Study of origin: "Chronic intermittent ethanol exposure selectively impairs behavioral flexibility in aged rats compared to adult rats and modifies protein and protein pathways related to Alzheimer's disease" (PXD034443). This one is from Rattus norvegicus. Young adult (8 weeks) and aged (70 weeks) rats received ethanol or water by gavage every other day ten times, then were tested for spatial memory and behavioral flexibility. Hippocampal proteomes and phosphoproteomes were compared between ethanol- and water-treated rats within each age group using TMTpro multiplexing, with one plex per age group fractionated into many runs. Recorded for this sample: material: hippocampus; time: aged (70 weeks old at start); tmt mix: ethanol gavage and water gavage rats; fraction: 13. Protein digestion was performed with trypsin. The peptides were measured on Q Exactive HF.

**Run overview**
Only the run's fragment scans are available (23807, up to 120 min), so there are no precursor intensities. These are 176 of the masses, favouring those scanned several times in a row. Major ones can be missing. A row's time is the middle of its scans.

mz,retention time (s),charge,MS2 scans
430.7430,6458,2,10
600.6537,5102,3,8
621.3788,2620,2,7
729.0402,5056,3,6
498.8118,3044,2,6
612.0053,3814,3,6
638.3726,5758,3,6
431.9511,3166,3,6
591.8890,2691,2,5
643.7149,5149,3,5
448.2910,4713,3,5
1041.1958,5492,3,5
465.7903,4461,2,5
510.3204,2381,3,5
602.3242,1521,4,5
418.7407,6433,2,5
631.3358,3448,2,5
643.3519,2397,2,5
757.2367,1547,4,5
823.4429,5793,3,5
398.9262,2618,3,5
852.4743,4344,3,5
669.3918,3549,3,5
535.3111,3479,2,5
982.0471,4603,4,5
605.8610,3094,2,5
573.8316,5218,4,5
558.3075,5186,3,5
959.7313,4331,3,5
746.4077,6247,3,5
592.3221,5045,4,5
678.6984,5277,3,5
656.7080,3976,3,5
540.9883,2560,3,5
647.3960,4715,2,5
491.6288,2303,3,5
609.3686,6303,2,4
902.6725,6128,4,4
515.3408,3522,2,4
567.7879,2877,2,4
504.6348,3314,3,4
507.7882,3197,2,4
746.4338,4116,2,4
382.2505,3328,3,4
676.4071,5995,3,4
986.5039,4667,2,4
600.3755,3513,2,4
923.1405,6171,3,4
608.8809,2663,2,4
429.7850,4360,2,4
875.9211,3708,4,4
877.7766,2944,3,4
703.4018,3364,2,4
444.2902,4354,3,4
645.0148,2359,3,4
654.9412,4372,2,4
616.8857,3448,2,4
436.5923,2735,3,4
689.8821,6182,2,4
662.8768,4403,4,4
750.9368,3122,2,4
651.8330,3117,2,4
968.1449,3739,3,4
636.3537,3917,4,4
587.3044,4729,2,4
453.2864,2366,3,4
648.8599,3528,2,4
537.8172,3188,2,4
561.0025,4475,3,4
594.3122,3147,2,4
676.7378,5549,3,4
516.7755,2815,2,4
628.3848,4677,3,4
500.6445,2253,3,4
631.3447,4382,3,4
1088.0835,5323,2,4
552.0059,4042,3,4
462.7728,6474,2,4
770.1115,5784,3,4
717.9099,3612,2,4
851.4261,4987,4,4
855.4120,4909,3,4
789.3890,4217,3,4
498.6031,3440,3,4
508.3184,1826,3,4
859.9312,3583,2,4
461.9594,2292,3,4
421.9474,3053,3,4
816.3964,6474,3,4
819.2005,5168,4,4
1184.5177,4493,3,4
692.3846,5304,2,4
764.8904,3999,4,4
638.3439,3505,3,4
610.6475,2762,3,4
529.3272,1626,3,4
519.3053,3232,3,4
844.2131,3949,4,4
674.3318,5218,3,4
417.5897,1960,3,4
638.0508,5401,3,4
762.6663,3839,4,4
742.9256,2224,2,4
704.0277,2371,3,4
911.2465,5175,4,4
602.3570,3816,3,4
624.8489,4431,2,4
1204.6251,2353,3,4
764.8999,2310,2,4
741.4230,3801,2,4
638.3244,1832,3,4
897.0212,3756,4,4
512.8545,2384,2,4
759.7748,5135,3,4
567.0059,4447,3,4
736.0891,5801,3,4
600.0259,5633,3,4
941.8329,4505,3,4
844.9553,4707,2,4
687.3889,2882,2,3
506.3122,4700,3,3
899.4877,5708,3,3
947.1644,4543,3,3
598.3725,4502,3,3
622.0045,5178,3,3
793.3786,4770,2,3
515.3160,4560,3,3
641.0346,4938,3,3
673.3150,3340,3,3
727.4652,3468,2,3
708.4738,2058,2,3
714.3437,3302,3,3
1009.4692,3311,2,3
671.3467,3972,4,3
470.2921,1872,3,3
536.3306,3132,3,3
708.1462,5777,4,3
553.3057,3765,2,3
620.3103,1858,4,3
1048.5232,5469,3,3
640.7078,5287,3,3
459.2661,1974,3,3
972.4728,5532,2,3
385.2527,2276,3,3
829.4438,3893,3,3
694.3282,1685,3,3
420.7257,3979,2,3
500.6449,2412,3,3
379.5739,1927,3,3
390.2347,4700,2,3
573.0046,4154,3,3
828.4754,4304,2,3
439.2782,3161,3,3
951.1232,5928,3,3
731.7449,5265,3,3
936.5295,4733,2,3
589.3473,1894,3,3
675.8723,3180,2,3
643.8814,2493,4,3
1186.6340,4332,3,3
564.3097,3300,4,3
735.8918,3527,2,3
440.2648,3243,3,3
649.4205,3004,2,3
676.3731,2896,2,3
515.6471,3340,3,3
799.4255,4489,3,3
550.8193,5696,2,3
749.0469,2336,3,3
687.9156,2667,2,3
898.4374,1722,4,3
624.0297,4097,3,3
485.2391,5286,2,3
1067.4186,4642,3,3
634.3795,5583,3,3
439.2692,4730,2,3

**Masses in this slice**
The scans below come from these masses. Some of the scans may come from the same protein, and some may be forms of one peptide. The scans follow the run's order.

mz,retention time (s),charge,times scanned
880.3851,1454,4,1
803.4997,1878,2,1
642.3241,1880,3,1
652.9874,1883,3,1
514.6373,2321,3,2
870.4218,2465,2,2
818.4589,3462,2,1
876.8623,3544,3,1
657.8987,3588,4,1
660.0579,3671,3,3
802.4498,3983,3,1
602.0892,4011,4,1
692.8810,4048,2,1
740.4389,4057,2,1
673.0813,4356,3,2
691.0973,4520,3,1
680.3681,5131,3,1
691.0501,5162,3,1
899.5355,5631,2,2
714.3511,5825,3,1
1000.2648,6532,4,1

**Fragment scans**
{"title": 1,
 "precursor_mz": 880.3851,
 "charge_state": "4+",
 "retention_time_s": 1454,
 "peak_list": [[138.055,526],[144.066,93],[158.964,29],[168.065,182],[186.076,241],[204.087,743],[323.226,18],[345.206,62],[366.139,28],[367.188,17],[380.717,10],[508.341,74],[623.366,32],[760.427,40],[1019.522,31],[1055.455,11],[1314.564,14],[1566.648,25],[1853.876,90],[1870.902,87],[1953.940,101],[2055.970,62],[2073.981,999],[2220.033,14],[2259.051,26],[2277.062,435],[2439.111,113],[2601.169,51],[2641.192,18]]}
Fragment annotation: Y1 2073.98, HexNAc 204.09, HexNAc fragment 138.06, Y2 2277.06, HexNAc-H2O 186.08, HexNAc-2H2O 168.07, Y3 2439.11, HexNAc fragment 144.07, Y0 1870.90, y2 508.34, Y4 2601.17, y4 760.43, y3 623.37, y6 1019.52, HexHexNAc 366.14, Y1+Fuc 2220.03, y4++ 380.72
Top hit: [TMTpro]-N[Glycan:HexNAc5Hex3Fuc1]C[Carbamidomethyl]TGDC[Carbamidomethyl]VHDGK[TMTpro]
Est. probability: 0.90
Close rivals: none
Source protein: Protein kinase C-binding protein NELL2 (Nell2, Q62918)

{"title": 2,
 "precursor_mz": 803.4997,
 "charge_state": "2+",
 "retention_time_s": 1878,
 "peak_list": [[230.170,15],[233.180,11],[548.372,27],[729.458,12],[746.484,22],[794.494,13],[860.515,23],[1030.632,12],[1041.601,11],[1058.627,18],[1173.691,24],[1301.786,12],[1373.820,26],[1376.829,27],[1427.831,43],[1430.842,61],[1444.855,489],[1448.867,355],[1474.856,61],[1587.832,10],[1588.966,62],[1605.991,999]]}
Fragment annotation: precursor 1605.99, y2 548.37, y6 860.52, b4 746.48, b8 1058.63, precursor-H2O++ 794.49, b4-NH3 729.46, a8 1030.63, b8-NH3 1041.60
Top hit: [TMTpro]-SVVRPSGAPK[TMTpro]
Est. probability: 0.60
Close rivals: none of these (0.40)
Source protein: a variant or close relative of G1 to S phase transition 1 (Gspt1, M0RC00), if the peptide is right

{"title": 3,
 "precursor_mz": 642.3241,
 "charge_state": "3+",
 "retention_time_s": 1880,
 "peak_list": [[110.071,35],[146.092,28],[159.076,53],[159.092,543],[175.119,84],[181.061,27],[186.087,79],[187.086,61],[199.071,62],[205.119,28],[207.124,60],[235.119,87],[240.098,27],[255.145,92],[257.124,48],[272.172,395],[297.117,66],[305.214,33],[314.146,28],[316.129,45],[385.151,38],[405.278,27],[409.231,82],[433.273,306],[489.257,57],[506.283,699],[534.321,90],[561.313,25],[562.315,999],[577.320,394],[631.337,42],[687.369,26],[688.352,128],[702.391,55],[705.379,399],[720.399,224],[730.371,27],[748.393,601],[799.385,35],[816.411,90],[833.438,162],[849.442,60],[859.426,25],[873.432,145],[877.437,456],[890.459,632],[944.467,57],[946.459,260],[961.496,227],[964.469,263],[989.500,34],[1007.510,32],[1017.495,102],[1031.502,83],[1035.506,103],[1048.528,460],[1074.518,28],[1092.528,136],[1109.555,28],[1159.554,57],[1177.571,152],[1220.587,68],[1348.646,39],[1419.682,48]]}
Fragment annotation: b2 562.32, y4 506.28, y8 890.46, b3 748.39, immonium W 159.09, y10 1048.53, b4 877.44, y6 705.38, y2 272.17, y5 577.32, b1 433.27, b5 964.47, b5-H2O 946.46, y9 961.50, a3 720.40, y7 833.44, y11 1177.57, y8-NH3 873.43, b7 1092.53, y6-NH3 688.35, b6 1035.51, b6-H2O 1017.50, y2-NH3 255.15, a2 534.32, y7-NH3 816.41, PH internal 235.12, y1 175.12, y10-NH3 1031.50, y3 409.23, GQ internal 186.09, b8 1220.59, a4 849.44, PH-CO internal 207.12, y4-NH3 489.26, y11-H2O 1159.55, y9-NH3 944.47, SA internal 159.08, b10 1419.68, QQ internal 257.12, EW internal 316.13, b9 1348.65, immonium H 110.07, intact tag 305.21, a6 1007.51, b7-H2O 1074.52, GQQ internal 314.15, y3++ 205.12, a1 405.28, b4-H2O 859.43
Top hit: [TMTpro]-QEWESAGQQAPHPR
Est. probability: 0.99
Close rivals: none
Source protein: Drebrin-like protein (Dbnl, Q9JHL4)

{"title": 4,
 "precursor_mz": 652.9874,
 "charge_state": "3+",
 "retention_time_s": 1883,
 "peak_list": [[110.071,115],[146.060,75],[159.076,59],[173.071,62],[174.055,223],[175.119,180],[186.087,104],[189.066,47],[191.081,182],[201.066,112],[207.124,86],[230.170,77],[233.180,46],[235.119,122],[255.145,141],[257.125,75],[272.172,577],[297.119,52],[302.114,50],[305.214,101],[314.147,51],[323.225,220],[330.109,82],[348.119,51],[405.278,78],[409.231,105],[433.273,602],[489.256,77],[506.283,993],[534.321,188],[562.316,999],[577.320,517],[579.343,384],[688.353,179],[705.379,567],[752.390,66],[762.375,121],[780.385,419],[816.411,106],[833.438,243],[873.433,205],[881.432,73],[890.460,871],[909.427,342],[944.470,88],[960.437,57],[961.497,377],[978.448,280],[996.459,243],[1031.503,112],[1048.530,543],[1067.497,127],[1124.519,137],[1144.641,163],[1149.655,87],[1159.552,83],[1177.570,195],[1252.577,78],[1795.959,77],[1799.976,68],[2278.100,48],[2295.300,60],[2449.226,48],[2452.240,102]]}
Compared with scan 3, the neutral mass is about 31.99 Da heavier. The peaks in common include scan 3's y4, y5, y6, y7, y8, y9, y10 and y11. Moved by the same mass: that scan's b3 to 780.39, b4 to 909.43, b5 to 996.46, b6 to 1067.50, b7 to 1124.52.
Fragment annotation: b2 562.32, y4 506.28, y8 890.46, b1 433.27, y2 272.17, y6 705.38, y10 1048.53, y5 577.32, b3 780.39, y9 961.50, b4 909.43, b5-H2O 978.45, y7 833.44, b5 996.46, y8-NH3 873.43, y11 1177.57, a2 534.32, y1 175.12, y6-NH3 688.35, y2-NH3 255.15, b7 1124.52, b6 1067.50, PH internal 235.12, b3-H2O 762.38, immonium H 110.07, y10-NH3 1031.50, y7-NH3 816.41, y3 409.23, GQ internal 186.09, intact tag 305.21, y9-NH3 944.47, PH-CO internal 207.12, y11-H2O 1159.55, EW[Dioxidation]-H2O internal 330.11, b8 1252.58, a1 405.28, y4-NH3 489.26, QQ internal 257.13, a4 881.43, a3 752.39, SA internal 159.08, GQQ internal 314.15, EW[Dioxidation] internal 348.12
Top hit: [TMTpro]-QEW[Dioxidation]ESAGQQAPHPR
Est. probability: 0.90
Close rivals: none
Source protein: Drebrin-like protein (Dbnl, Q9JHL4)

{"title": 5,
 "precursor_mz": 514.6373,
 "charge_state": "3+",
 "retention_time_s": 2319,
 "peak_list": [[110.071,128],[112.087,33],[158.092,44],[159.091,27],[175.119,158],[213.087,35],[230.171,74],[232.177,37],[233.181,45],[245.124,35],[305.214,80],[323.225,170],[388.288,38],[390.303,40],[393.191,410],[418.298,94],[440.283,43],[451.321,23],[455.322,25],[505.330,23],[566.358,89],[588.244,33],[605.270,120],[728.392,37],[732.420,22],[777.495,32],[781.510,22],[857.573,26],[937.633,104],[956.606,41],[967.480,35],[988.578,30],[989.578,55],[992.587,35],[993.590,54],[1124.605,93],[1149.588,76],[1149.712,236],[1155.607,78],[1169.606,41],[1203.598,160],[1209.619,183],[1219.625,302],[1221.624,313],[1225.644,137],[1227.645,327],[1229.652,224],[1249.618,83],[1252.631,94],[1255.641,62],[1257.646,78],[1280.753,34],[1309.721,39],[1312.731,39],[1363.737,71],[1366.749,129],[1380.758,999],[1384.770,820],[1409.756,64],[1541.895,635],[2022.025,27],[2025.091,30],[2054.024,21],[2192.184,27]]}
Fragment annotation: precursor 1541.90, y3 393.19, b5 1149.71, y1 175.12, y5 605.27, b3 937.63, b1 418.30, y7 1124.61, b5-H2O++ 566.36, intact tag 305.21, y1-NH3 158.09, a1 390.30, y2-NH3 245.12, b6 1280.75, immonium R-NH3 112.09, y5-NH3 588.24, b2 505.33
Top hit: [TMTpro]-ISK[TMTpro]PDMSR
Est. probability: 0.99
Close rivals: none
Source protein: Sister chromatid cohesion protein PDS5 homolog B (Pds5b, Q6TRW4)

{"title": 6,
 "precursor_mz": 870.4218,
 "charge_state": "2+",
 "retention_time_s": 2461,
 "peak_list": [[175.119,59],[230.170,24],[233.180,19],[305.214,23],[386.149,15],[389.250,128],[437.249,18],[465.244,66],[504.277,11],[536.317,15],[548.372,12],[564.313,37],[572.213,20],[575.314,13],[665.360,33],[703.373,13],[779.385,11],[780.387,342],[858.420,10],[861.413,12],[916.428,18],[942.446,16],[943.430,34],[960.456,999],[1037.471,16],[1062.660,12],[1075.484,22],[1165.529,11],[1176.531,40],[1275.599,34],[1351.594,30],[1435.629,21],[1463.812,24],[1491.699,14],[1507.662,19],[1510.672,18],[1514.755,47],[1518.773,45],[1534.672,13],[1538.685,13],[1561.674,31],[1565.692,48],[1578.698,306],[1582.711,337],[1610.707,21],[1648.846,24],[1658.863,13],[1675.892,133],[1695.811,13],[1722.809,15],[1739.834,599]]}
Fragment annotation: y8 960.46, precursor 1739.83, b4 780.39, y3 389.25, b1 465.24, y1 175.12, y10 1176.53, b2 564.31, y8-NH3 943.43, y11 1275.60, b3 665.36, b9 1351.59, intact tag 305.21, y9 1075.48, PC[Carbamidomethyl]QAD internal 572.21, a1 437.25, b6 1037.47, y8-H2O 942.45, PC[Carbamidomethyl]Q internal 386.15, a2 536.32, y6 703.37, y5 575.31, precursor-H2O++ 861.41, b7 1165.53, y4 504.28
Top hit: [TMTpro]-C[Carbamidomethyl]VTDPC[Carbamidomethyl]QADTIR
Est. probability: 0.99
Close rivals: none
Source protein: Protein kinase C-binding protein NELL2 (Nell2, Q62918)

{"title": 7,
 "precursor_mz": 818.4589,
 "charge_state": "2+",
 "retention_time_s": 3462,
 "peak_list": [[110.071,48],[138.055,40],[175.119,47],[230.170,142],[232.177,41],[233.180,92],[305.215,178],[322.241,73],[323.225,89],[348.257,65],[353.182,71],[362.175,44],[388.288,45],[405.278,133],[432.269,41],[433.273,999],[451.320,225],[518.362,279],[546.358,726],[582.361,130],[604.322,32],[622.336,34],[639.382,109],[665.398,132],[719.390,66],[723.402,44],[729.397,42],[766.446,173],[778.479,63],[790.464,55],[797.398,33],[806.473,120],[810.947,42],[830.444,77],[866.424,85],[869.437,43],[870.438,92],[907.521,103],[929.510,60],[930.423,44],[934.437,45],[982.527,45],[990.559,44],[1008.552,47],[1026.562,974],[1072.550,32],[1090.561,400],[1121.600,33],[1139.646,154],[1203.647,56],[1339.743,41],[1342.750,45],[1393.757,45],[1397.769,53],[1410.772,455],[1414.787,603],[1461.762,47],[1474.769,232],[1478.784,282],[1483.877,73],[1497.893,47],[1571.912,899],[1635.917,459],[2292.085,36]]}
Fragment annotation: b1 433.27, y6-CH4SO 1026.56, b2 546.36, precursor 1635.92, y6 1090.56, a2 518.36, y1 451.32, intact tag 305.22, y4-CH4SO 766.45, y7-CH4SO 1139.65, a1 405.28, y3-CH4SO 665.40, y2 582.36, b4 806.47, b5 907.52, y4 830.44, a4 778.48, y5-CH4SO 929.51, y7 1203.65, b6-CH4SO 990.56, y3 729.40, b7-CH4SO 1121.60, y6-H2O 1072.55
Top hit: [TMTpro]-QIPYTM[Oxidation]MK[TMTpro]
Est. probability: 0.99
Close rivals: none
Source protein: Solute carrier family 25 member 3 (Slc25a3, P16036)

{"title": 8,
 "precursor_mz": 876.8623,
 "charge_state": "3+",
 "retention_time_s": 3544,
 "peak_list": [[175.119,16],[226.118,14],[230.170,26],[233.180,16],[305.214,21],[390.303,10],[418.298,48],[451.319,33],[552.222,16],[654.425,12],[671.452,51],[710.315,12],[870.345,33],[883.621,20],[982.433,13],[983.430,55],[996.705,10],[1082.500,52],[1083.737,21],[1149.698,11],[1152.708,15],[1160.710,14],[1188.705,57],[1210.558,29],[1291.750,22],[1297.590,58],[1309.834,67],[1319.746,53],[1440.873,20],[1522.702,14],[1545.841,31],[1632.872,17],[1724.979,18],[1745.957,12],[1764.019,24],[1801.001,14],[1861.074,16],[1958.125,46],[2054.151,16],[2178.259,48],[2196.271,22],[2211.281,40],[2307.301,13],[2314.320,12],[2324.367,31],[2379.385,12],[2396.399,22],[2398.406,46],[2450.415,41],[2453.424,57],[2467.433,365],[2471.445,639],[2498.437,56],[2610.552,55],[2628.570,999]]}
Fragment annotation: precursor 2628.57, y6 1309.83, b8 1188.71, b9 1319.75, b3 671.45, b14 2178.26, b1 418.30, y12 1958.13, y14 2211.28, y1 451.32, b11 1545.84, y10 1764.02, a9 1291.75, y4 1083.74, intact tag 305.21, y7 1440.87, y2 883.62, b12 1632.87, y11 1861.07, a8 1160.71, b3-NH3 654.43, b13 1745.96, y3 996.71, a1 390.30
Top hit: [TMTpro]-LPRPPPPEMPESLK[TMTpro]K[TMTpro]
Est. probability: 0.99
Close rivals: none
Source protein: Solute carrier family 25 member 3 (Slc25a3, P16036)

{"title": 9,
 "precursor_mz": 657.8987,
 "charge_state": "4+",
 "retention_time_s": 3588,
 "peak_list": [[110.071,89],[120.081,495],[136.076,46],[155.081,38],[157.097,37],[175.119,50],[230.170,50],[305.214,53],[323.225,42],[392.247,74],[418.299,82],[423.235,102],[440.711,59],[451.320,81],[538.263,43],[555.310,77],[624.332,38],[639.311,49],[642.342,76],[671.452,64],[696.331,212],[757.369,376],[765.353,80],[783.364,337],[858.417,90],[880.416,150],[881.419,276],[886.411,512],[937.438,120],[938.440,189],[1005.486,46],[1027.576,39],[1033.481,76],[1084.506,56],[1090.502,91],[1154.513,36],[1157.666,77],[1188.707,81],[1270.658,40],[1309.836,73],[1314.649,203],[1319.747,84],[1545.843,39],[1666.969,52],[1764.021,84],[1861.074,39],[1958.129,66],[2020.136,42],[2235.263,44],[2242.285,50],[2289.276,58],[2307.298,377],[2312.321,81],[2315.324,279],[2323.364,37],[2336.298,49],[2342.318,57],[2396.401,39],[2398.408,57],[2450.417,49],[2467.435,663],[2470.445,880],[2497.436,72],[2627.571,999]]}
Same neutral mass as scan 8, at another charge. The peaks in common include scan 8's b8, b9, b11, y1, y6, y10, y11 and y12.
Fragment annotation: b9 1319.75, y10 1764.02, b1 418.30, b8 1188.71, y1 451.32, y6 1309.84, y12 1958.13, b3 671.45, intact tag 305.21, y9 1666.97, b11 1545.84, y11 1861.07
Top hit: [TMTpro]-LPRPPPPEMPESLK[TMTpro]K[TMTpro]
Est. probability: 0.90
Close rivals: none
Source protein: Solute carrier family 25 member 3 (Slc25a3, P16036)

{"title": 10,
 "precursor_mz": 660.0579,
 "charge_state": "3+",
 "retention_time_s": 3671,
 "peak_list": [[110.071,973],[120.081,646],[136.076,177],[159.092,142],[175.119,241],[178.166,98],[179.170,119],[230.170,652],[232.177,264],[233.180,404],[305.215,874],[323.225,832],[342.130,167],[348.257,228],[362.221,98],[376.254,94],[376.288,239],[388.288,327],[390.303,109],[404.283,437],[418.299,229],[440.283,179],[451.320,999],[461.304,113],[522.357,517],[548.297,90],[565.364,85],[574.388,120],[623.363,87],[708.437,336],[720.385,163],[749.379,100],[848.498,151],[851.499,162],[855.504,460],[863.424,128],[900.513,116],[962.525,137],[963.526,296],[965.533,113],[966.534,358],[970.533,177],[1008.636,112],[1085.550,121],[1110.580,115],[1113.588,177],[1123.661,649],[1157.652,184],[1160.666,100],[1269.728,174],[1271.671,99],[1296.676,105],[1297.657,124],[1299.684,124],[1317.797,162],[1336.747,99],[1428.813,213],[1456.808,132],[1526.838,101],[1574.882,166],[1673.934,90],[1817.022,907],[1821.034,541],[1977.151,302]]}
Fragment annotation: y1 451.32, intact tag 305.22, b5 1123.66, immonium F 120.08, y2 522.36, y4 855.50, b1 404.28, y3 708.44, a1 376.29, a7 1428.81, y5 970.53, y8 1574.88, GK[TMTpro]DN[Deamidated] internal 720.39, immonium W 159.09, b7 1456.81, y6 1085.55, b2 461.30, b4 1008.64
Top hit: [TMTpro]-VGK[TMTpro]DN[Deamidated]FWAK[TMTpro]
Est. probability: 0.99
Close rivals: none
Source protein: Drebrin-like protein (Dbnl, Q9JHL4)

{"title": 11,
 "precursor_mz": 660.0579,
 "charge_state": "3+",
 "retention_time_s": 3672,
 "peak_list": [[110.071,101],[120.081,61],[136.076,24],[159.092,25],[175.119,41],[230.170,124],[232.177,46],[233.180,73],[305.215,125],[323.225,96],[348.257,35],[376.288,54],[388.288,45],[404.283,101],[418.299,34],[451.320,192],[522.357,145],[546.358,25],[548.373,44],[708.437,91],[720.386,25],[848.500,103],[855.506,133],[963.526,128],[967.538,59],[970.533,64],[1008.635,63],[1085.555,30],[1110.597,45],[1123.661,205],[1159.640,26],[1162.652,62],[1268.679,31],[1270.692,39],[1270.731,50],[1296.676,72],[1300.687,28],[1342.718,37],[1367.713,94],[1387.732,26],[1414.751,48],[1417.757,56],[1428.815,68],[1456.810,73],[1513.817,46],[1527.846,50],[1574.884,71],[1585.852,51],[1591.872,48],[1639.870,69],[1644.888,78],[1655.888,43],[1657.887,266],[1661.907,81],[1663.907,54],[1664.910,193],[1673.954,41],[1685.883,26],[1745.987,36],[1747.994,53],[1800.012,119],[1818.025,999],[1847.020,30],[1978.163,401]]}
The same precursor as scan 10 and at about the same time. Shared peaks include scan 10's b7, y1, y2, y3, y4, y5, y6 and y8.
Fragment annotation: precursor 1978.16, b5 1123.66, y1 451.32, y2 522.36, y4 855.51, intact tag 305.22, b1 404.28, y3 708.44, b7 1456.81, y8 1574.88, a7 1428.82, y5 970.53, b4 1008.64, immonium F 120.08, a1 376.29, b6 1270.73, b8 1527.85, y6 1085.56, GK[TMTpro]DN[Deamidated] internal 720.39, immonium W 159.09
Top hit: [TMTpro]-VGK[TMTpro]DN[Deamidated]FWAK[TMTpro]
Est. probability: 0.99
Close rivals: none
Source protein: Drebrin-like protein (Dbnl, Q9JHL4)

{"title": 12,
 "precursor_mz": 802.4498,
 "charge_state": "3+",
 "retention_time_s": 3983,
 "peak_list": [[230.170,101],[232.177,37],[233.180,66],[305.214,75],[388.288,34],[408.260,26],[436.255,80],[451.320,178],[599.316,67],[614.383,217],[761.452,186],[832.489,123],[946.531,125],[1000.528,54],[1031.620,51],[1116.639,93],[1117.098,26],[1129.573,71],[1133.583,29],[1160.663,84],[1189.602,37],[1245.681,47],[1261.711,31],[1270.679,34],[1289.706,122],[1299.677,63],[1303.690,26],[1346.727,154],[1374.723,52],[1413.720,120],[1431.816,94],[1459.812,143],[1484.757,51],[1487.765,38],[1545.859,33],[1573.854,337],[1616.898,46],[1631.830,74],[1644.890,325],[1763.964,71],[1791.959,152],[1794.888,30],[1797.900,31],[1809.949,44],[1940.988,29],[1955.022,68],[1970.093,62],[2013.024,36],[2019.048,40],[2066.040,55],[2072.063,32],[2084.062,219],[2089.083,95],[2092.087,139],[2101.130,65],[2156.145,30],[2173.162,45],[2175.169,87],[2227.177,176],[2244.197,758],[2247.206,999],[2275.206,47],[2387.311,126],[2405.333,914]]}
Fragment annotation: precursor 2405.33, b8 1573.85, b9 1644.89, y2 614.38, y3 761.45, y1 451.32, b6 1346.73, b10 1791.96, b7 1459.81, y5 946.53, y4 832.49, b5 1289.71, a7 1431.82, y7 1116.64, b4 1160.66, b1 436.26, intact tag 305.21, a10 1763.96, b11 1955.02, b2 599.32, y11 1970.09, y9 1374.72, b3 1031.62, y8 1245.68, a9 1616.90, a8 1545.86, a5 1261.71, a1 408.26
Top hit: [TMTpro]-MYK[TMTpro]EEGLNAFYK[TMTpro]
Est. probability: 0.99
Close rivals: none
Source protein: Solute carrier family 25 member 3 (Slc25a3, P16036)

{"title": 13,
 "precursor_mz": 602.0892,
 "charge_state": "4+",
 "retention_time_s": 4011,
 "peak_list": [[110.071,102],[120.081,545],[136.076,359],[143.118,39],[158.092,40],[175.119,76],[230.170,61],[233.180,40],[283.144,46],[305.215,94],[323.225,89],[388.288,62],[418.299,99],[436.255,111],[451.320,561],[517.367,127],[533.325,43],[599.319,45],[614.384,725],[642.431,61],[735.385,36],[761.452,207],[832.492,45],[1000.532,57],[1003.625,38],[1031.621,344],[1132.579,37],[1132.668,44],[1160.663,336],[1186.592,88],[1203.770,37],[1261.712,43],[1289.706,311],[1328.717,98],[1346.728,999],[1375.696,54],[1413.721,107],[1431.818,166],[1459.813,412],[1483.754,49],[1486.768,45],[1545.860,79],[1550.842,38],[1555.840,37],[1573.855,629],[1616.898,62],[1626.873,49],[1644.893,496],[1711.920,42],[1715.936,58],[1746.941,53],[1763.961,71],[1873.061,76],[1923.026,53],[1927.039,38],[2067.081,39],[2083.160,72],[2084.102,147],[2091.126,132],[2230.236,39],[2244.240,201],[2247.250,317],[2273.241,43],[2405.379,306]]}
The same neutral mass as scan 12, at another charge and at about the same time. Shared peaks include that scan's b6, b7, b8, b9, y1, y2, y3 and y4.
Fragment annotation: b6 1346.73, y2 614.38, b8 1573.86, y1 451.32, immonium F 120.08, b9 1644.89, b7 1459.81, immonium Y 136.08, b3 1031.62, b4 1160.66, b5 1289.71, y3 761.45, a7 1431.82, b1 436.26, b6-H2O 1328.72, intact tag 305.22, a8 1545.86, a9 1616.90, b9-H2O 1626.87, y4 832.49, b2 599.32, a4 1132.67, a5 1261.71, a3 1003.63, b8-H2O 1555.84
Top hit: [TMTpro]-MYK[TMTpro]EEGLNAFYK[TMTpro]
Est. probability: 0.99
Close rivals: none
Source protein: Solute carrier family 25 member 3 (Slc25a3, P16036)

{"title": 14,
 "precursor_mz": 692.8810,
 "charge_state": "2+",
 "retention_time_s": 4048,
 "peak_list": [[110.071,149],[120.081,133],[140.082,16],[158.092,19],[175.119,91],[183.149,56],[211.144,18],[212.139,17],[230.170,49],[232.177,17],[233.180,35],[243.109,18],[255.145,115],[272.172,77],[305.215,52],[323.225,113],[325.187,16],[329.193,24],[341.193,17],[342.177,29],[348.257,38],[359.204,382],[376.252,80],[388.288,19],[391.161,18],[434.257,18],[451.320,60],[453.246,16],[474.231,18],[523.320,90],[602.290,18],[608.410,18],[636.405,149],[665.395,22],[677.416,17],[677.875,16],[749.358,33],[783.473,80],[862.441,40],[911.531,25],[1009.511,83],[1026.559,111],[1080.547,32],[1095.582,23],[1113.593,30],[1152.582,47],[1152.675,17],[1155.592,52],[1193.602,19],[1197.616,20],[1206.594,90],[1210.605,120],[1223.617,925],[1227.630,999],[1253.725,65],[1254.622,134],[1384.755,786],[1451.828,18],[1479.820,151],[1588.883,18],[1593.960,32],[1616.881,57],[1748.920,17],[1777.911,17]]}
Fragment annotation: precursor 1384.76, y3 359.20, b3 636.41, immonium F 120.08, y2-NH3 255.15, b6 1026.56, y1 175.12, b2 523.32, y8 1009.51, b1 376.25, b4 783.47, y2 272.17, intact tag 305.22, y7 862.44, a1 348.26, y6 749.36, b7 1113.59, y3-NH3 342.18, b5 911.53, b7-H2O 1095.58, y1-NH3 158.09, a3 608.41, y5 602.29, FQD internal 391.16, y4 474.23, y3-H2O 341.19
Top hit: [TMTpro]-AFLFQDSPR
Est. probability: 0.99
Close rivals: none
Source protein: Protein kinase C-binding protein NELL2 (Nell2, Q62918)

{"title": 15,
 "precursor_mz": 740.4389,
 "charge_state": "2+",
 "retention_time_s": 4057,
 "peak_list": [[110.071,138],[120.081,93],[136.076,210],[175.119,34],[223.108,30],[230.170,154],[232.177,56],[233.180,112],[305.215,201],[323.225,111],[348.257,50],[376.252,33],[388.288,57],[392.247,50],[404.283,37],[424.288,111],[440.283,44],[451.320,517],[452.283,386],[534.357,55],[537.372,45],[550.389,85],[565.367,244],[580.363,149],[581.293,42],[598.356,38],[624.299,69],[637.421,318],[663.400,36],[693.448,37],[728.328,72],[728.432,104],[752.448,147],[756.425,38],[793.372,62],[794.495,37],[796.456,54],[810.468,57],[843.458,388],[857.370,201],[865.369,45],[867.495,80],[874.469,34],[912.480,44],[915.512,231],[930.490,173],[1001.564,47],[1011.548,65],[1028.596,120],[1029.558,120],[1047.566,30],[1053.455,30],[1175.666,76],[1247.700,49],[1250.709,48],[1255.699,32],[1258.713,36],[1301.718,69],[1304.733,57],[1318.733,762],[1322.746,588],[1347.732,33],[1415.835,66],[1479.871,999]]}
Fragment annotation: precursor 1479.87, y1 451.32, b4 843.46, b1 452.28, y3 637.42, b2 565.37, y5 915.51, immonium Y 136.08, intact tag 305.22, b5 930.49, y4 752.45, b6 1029.56, y6 1028.60, a1 424.29, b3 728.43, immonium F 120.08, y2 550.39, b6-H2O 1011.55, a6 1001.56, a2 537.37, b5-H2O 912.48
Top hit: [TMTpro]-FIYDSVK[TMTpro]
Est. probability: 0.99
Close rivals: none
Source protein: Solute carrier family 25 member 3 (Slc25a3, P16036)

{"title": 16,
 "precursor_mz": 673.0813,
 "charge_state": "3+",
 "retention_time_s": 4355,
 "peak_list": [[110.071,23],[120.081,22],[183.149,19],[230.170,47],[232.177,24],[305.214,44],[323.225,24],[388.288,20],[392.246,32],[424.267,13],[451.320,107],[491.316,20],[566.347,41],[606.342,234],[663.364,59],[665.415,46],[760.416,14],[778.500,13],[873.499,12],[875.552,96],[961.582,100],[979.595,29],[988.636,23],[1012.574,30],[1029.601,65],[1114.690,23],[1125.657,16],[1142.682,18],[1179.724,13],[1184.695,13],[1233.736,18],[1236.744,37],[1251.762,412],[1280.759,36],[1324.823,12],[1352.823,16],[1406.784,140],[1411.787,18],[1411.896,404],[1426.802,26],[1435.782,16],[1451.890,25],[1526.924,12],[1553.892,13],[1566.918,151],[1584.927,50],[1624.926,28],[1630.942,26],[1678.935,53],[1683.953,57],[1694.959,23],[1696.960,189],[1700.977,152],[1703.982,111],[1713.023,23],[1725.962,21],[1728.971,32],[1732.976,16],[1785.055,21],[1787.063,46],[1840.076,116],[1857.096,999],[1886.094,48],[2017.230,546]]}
Fragment annotation: precursor 2017.23, y10 1411.90, b3 606.34, b12 1566.92, y1 451.32, y5 875.55, b7 1029.60, b4 663.36, y3 665.42, intact tag 305.21, y2 566.35, b1 392.25, b7-NH3 1012.57, b11 1451.89, y6 988.64, a8 1114.69, b2 491.32, b8 1142.68, b10 1352.82, b8-NH3 1125.66, b5 760.42, GPIR internal 424.27, y4 778.50, y11 1526.92, a10 1324.82, b6 873.50
Top hit: [TMTpro]-SVDGPIRLPIVDK[TMTpro]
Est. probability: 0.99
Close rivals: none
Source protein: G1 to S phase transition 1 (Gspt1, M0RC00)

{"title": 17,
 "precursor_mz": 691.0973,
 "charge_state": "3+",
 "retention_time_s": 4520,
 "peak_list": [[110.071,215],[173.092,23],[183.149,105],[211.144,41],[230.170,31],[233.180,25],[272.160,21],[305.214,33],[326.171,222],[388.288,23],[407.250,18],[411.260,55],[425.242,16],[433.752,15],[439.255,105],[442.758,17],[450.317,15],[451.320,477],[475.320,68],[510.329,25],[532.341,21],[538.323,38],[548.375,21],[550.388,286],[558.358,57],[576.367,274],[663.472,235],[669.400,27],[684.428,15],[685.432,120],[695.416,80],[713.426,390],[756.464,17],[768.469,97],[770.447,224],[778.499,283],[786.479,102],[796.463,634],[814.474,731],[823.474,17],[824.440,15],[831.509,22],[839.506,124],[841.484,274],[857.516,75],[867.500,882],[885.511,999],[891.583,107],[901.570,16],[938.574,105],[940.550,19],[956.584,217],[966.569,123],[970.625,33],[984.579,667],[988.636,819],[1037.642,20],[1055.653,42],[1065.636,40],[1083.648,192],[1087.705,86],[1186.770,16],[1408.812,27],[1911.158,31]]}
Fragment annotation: b6 885.51, b6-H2O 867.50, y6 988.64, b5 814.47, b7 984.58, b5-H2O 796.46, y1 451.32, b4 713.43, y2 550.39, y4 778.50, b3 576.37, y3 663.47, PLD internal 326.17, a7 956.58, immonium H 110.07, b8 1083.65, b7-H2O 966.57, a4 685.43, y5 891.58, PLDL internal 439.26, PL-CO internal 183.15, a5 786.48, y7 1087.71, b4-H2O 695.42, a6 857.52, b2 475.32, b3-H2O 558.36, a8 1055.65, PL internal 211.14, b8-H2O 1065.64, PLDLV internal 538.32, y6-H2O 970.63, intact tag 305.21, b11 1408.81, TA internal 173.09, TAV internal 272.16, a3 548.38, y8 1186.77, VPLD internal 425.24
Top hit: [TMTpro]-GLTHTAVVPLDLVK[TMTpro]
Est. probability: 0.99
Close rivals: none
Source protein: Solute carrier family 25 member 3 (Slc25a3, P16036)

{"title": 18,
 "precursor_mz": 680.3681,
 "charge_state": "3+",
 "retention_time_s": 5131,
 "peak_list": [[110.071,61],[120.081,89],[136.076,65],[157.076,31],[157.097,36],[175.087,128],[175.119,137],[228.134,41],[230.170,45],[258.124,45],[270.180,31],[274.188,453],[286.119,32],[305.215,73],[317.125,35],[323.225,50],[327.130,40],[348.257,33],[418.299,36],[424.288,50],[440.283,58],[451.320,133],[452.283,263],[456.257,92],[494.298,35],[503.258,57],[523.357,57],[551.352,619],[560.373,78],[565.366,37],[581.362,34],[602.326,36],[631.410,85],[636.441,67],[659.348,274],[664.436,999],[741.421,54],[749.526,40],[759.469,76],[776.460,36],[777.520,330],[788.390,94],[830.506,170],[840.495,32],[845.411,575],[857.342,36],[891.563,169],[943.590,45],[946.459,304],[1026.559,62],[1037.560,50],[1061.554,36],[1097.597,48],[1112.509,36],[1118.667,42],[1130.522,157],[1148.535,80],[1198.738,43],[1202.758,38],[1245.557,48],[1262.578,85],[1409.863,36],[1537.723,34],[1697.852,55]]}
Fragment annotation: b3 664.44, b2 551.35, y8 845.41, y2 274.19, b4 777.52, y9 946.46, y6 659.35, b1 452.28, b5 891.56, y10-H2O 1130.52, y1 175.12, y7 788.39, immonium F 120.08, y11 1262.58, y10 1148.54, intact tag 305.22, a3 636.44, y4 503.26, a2 523.36, a1 424.29, y11-NH3 1245.56, IN internal 228.13, a4 749.53, y5 602.33, GV internal 157.10, NW[Oxidation] internal 317.13
Top hit: [TMTpro]-FVLINW[Oxidation]TGEGVNDVR
Est. probability: 0.90
Close rivals: none
Source protein: Drebrin-like protein (Dbnl, Q9JHL4)

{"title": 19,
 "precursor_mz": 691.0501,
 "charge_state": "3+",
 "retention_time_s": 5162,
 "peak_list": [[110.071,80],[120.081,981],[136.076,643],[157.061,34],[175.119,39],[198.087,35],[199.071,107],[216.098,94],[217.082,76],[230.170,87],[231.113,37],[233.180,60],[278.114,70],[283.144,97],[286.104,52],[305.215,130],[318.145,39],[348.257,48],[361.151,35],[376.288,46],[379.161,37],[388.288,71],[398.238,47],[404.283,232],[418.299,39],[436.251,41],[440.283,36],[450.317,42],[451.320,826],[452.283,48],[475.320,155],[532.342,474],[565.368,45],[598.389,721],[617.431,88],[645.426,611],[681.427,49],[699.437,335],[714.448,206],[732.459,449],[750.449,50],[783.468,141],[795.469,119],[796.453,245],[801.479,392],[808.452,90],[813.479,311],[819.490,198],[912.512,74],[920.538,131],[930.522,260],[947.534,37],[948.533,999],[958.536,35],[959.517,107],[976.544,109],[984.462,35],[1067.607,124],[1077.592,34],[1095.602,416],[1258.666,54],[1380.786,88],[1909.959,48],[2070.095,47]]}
Fragment annotation: b7 948.53, immonium F 120.08, y1 451.32, y2 598.39, immonium Y 136.08, b4 645.43, b3 532.34, b5 732.46, b8 1095.60, b6-H2O 801.48, y3 699.44, y4 813.48, b7-H2O 930.52, y4-NH3 796.45, b1 404.28, b5-H2O 714.45, b6 819.49, b2 475.32, a7 920.54, intact tag 305.22, a8 1067.61, y4-H2O 795.47, y5 976.54, y5-NH3 959.52, SE-H2O internal 199.07, NT internal 216.10, a4 617.43, SE internal 217.08, YN internal 278.11, b9 1258.67, y3-H2O 681.43, y4-H2O++ 398.24, a1 376.29, YNT internal 379.16, NT-H2O internal 198.09, YNT-H2O internal 361.15, y5-H2O 958.54, b8-H2O 1077.59
Top hit: [TMTpro]-VAGLSSEFYNTFK[TMTpro]
Est. probability: 0.99
Close rivals: none
Source protein: Acyl-coenzyme A thioesterase 11 (Acot11, F1LX28)

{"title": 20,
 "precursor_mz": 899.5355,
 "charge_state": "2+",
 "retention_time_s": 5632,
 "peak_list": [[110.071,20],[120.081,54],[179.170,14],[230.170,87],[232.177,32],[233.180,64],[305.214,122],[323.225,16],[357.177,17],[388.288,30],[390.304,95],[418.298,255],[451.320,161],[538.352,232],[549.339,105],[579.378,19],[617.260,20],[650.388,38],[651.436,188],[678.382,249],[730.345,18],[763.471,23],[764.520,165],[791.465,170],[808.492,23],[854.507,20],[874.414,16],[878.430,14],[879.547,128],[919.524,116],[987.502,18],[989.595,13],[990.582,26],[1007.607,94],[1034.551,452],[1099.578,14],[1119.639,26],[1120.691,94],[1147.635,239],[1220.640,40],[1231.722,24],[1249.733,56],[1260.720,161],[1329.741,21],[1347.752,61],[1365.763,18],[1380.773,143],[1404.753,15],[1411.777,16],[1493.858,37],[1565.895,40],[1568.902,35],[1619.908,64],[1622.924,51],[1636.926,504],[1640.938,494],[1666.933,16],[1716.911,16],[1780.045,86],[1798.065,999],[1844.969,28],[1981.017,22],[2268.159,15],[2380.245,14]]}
Fragment annotation: precursor 1798.07, b6 1034.55, b1 418.30, b3 678.38, b7 1147.64, y2 538.35, y3 651.44, b4 791.47, y4 764.52, b8 1260.72, y1 451.32, y9 1380.77, y5 879.55, intact tag 305.21, b5 919.52, b2 549.34, a1 390.30, y6 1007.61, y7 1120.69, b9 1347.75, y8 1249.73, a3 650.39, a7 1119.64, y6-NH3 990.58, y8-H2O 1231.72, a4 763.47, b9-H2O 1329.74, LQD internal 357.18, y6-H2O 989.60
Top hit: [TMTpro]-IMELQDILSK[TMTpro]
Est. probability: 0.99
Close rivals: none
Source protein: Protein kinase C-binding protein NELL2 (Nell2, Q62918)

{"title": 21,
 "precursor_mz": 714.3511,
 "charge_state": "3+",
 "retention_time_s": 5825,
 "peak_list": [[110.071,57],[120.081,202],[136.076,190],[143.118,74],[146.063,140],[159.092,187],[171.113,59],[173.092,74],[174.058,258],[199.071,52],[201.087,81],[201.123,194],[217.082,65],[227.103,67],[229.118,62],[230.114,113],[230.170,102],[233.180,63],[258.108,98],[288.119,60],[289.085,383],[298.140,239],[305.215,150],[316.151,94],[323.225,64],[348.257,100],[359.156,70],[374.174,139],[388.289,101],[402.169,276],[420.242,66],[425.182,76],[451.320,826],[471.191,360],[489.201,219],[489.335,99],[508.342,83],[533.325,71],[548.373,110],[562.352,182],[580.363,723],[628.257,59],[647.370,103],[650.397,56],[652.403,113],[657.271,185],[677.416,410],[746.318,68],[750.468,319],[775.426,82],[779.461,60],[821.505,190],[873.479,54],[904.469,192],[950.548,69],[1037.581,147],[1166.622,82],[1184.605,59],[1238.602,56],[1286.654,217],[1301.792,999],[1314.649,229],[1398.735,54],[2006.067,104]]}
Fragment annotation: y1 451.32, y2 580.36, b2 289.09, b4-H2O 471.19, y4 750.47, b3 402.17, b1 174.06, DLS-H2O internal 298.14, b4 489.20, LS internal 201.12, y5 821.51, immonium W 159.09, b5-H2O 657.27, y2-H2O 562.35, intact tag 305.22, y7 1037.58, a1 146.06, a3 374.17, TQ internal 230.11, QE internal 258.11, DLS internal 316.15, y8 1166.62, EA internal 201.09, AV-CO internal 143.12, AT internal 173.09, TQE internal 359.16, y6 950.55, b6 746.32, ES internal 217.08, DL internal 229.12, SEA internal 288.12, AV internal 171.11, ES-H2O internal 199.07
Top hit: [Acetyl]-MDLSWATQESEAVAEK[TMTpro]
Est. probability: 0.99
Close rivals: none
Source protein: Similar to StAR-related protein 1-4E (Predicted), isoform CRA_b (RGD1561783_predicted, A6JCM2)

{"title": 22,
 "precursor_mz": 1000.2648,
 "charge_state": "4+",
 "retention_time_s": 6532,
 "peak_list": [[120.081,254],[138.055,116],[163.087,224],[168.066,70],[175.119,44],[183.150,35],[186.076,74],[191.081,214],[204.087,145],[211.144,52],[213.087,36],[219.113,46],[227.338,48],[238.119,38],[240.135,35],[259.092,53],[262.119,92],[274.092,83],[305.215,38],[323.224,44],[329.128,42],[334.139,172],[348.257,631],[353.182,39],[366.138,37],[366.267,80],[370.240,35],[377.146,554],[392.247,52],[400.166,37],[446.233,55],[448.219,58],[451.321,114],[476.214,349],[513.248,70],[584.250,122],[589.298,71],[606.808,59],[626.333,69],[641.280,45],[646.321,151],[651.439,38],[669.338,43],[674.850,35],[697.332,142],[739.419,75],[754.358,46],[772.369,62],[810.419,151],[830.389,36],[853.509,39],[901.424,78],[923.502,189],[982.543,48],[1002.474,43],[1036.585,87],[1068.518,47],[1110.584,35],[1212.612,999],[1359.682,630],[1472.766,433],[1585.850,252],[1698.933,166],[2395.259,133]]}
Fragment annotation: none
Top hit: no confident match

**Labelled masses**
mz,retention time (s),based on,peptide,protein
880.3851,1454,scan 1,[TMTpro]-N[Glycan:HexNAc5Hex3Fuc1]C[Carbamidomethyl]TGDC[Carbamidomethyl]VHDGK[TMTpro],Nell2
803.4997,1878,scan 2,[TMTpro]-SVVRPSGAPK[TMTpro] (uncertain),"a variant or close relative of Gspt1, if the peptide is right"
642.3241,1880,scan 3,[TMTpro]-QEWESAGQQAPHPR,Dbnl
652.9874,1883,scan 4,[TMTpro]-QEW[Dioxidation]ESAGQQAPHPR,Dbnl
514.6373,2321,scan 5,[TMTpro]-ISK[TMTpro]PDMSR,Pds5b
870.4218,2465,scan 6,[TMTpro]-C[Carbamidomethyl]VTDPC[Carbamidomethyl]QADTIR,Nell2
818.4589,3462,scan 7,[TMTpro]-QIPYTM[Oxidation]MK[TMTpro],Slc25a3
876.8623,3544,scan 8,[TMTpro]-LPRPPPPEMPESLK[TMTpro]K[TMTpro],Slc25a3
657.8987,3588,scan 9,[TMTpro]-LPRPPPPEMPESLK[TMTpro]K[TMTpro],Slc25a3
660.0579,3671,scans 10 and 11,[TMTpro]-VGK[TMTpro]DN[Deamidated]FWAK[TMTpro],Dbnl
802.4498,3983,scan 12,[TMTpro]-MYK[TMTpro]EEGLNAFYK[TMTpro],Slc25a3
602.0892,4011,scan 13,[TMTpro]-MYK[TMTpro]EEGLNAFYK[TMTpro],Slc25a3
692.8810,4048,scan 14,[TMTpro]-AFLFQDSPR,Nell2
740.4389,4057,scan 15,[TMTpro]-FIYDSVK[TMTpro],Slc25a3
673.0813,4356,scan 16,[TMTpro]-SVDGPIRLPIVDK[TMTpro],Gspt1
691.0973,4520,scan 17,[TMTpro]-GLTHTAVVPLDLVK[TMTpro],Slc25a3
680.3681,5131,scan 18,[TMTpro]-FVLINW[Oxidation]TGEGVNDVR,Dbnl
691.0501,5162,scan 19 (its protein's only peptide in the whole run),[TMTpro]-VAGLSSEFYNTFK[TMTpro],Acot11 (rests on one peptide)
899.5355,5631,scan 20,[TMTpro]-IMELQDILSK[TMTpro],Nell2
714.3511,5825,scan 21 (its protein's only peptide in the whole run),[Acetyl]-MDLSWATQESEAVAEK[TMTpro],"Similar to StAR-related protein 1-4E (Predicted), isoform CRA_b (A6JCM2) (rests on one peptide)"
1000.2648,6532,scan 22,no label,-

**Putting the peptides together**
- Scans 1, 6, 14 and 20: 4 peptides of Protein kinase C-binding protein NELL2 (Nell2, Q62918). These scans cover residues 60-68, 244-253, 638-648 and 758-769 of its 819 residues.
- Scans 3, 4, 10, 11 and 18: 3 peptides of Drebrin-like protein (Dbnl, Q9JHL4). These scans cover residues 79-93, 174-182 and 253-266 of its 436 residues.
- Scans 7, 8, 9, 12, 13, 15 and 17: 5 peptides of Solute carrier family 25 member 3 (Slc25a3, P16036). These scans cover residues 71-84, 201-212, 221-228, 325-331 and 336-350 of its 356 residues.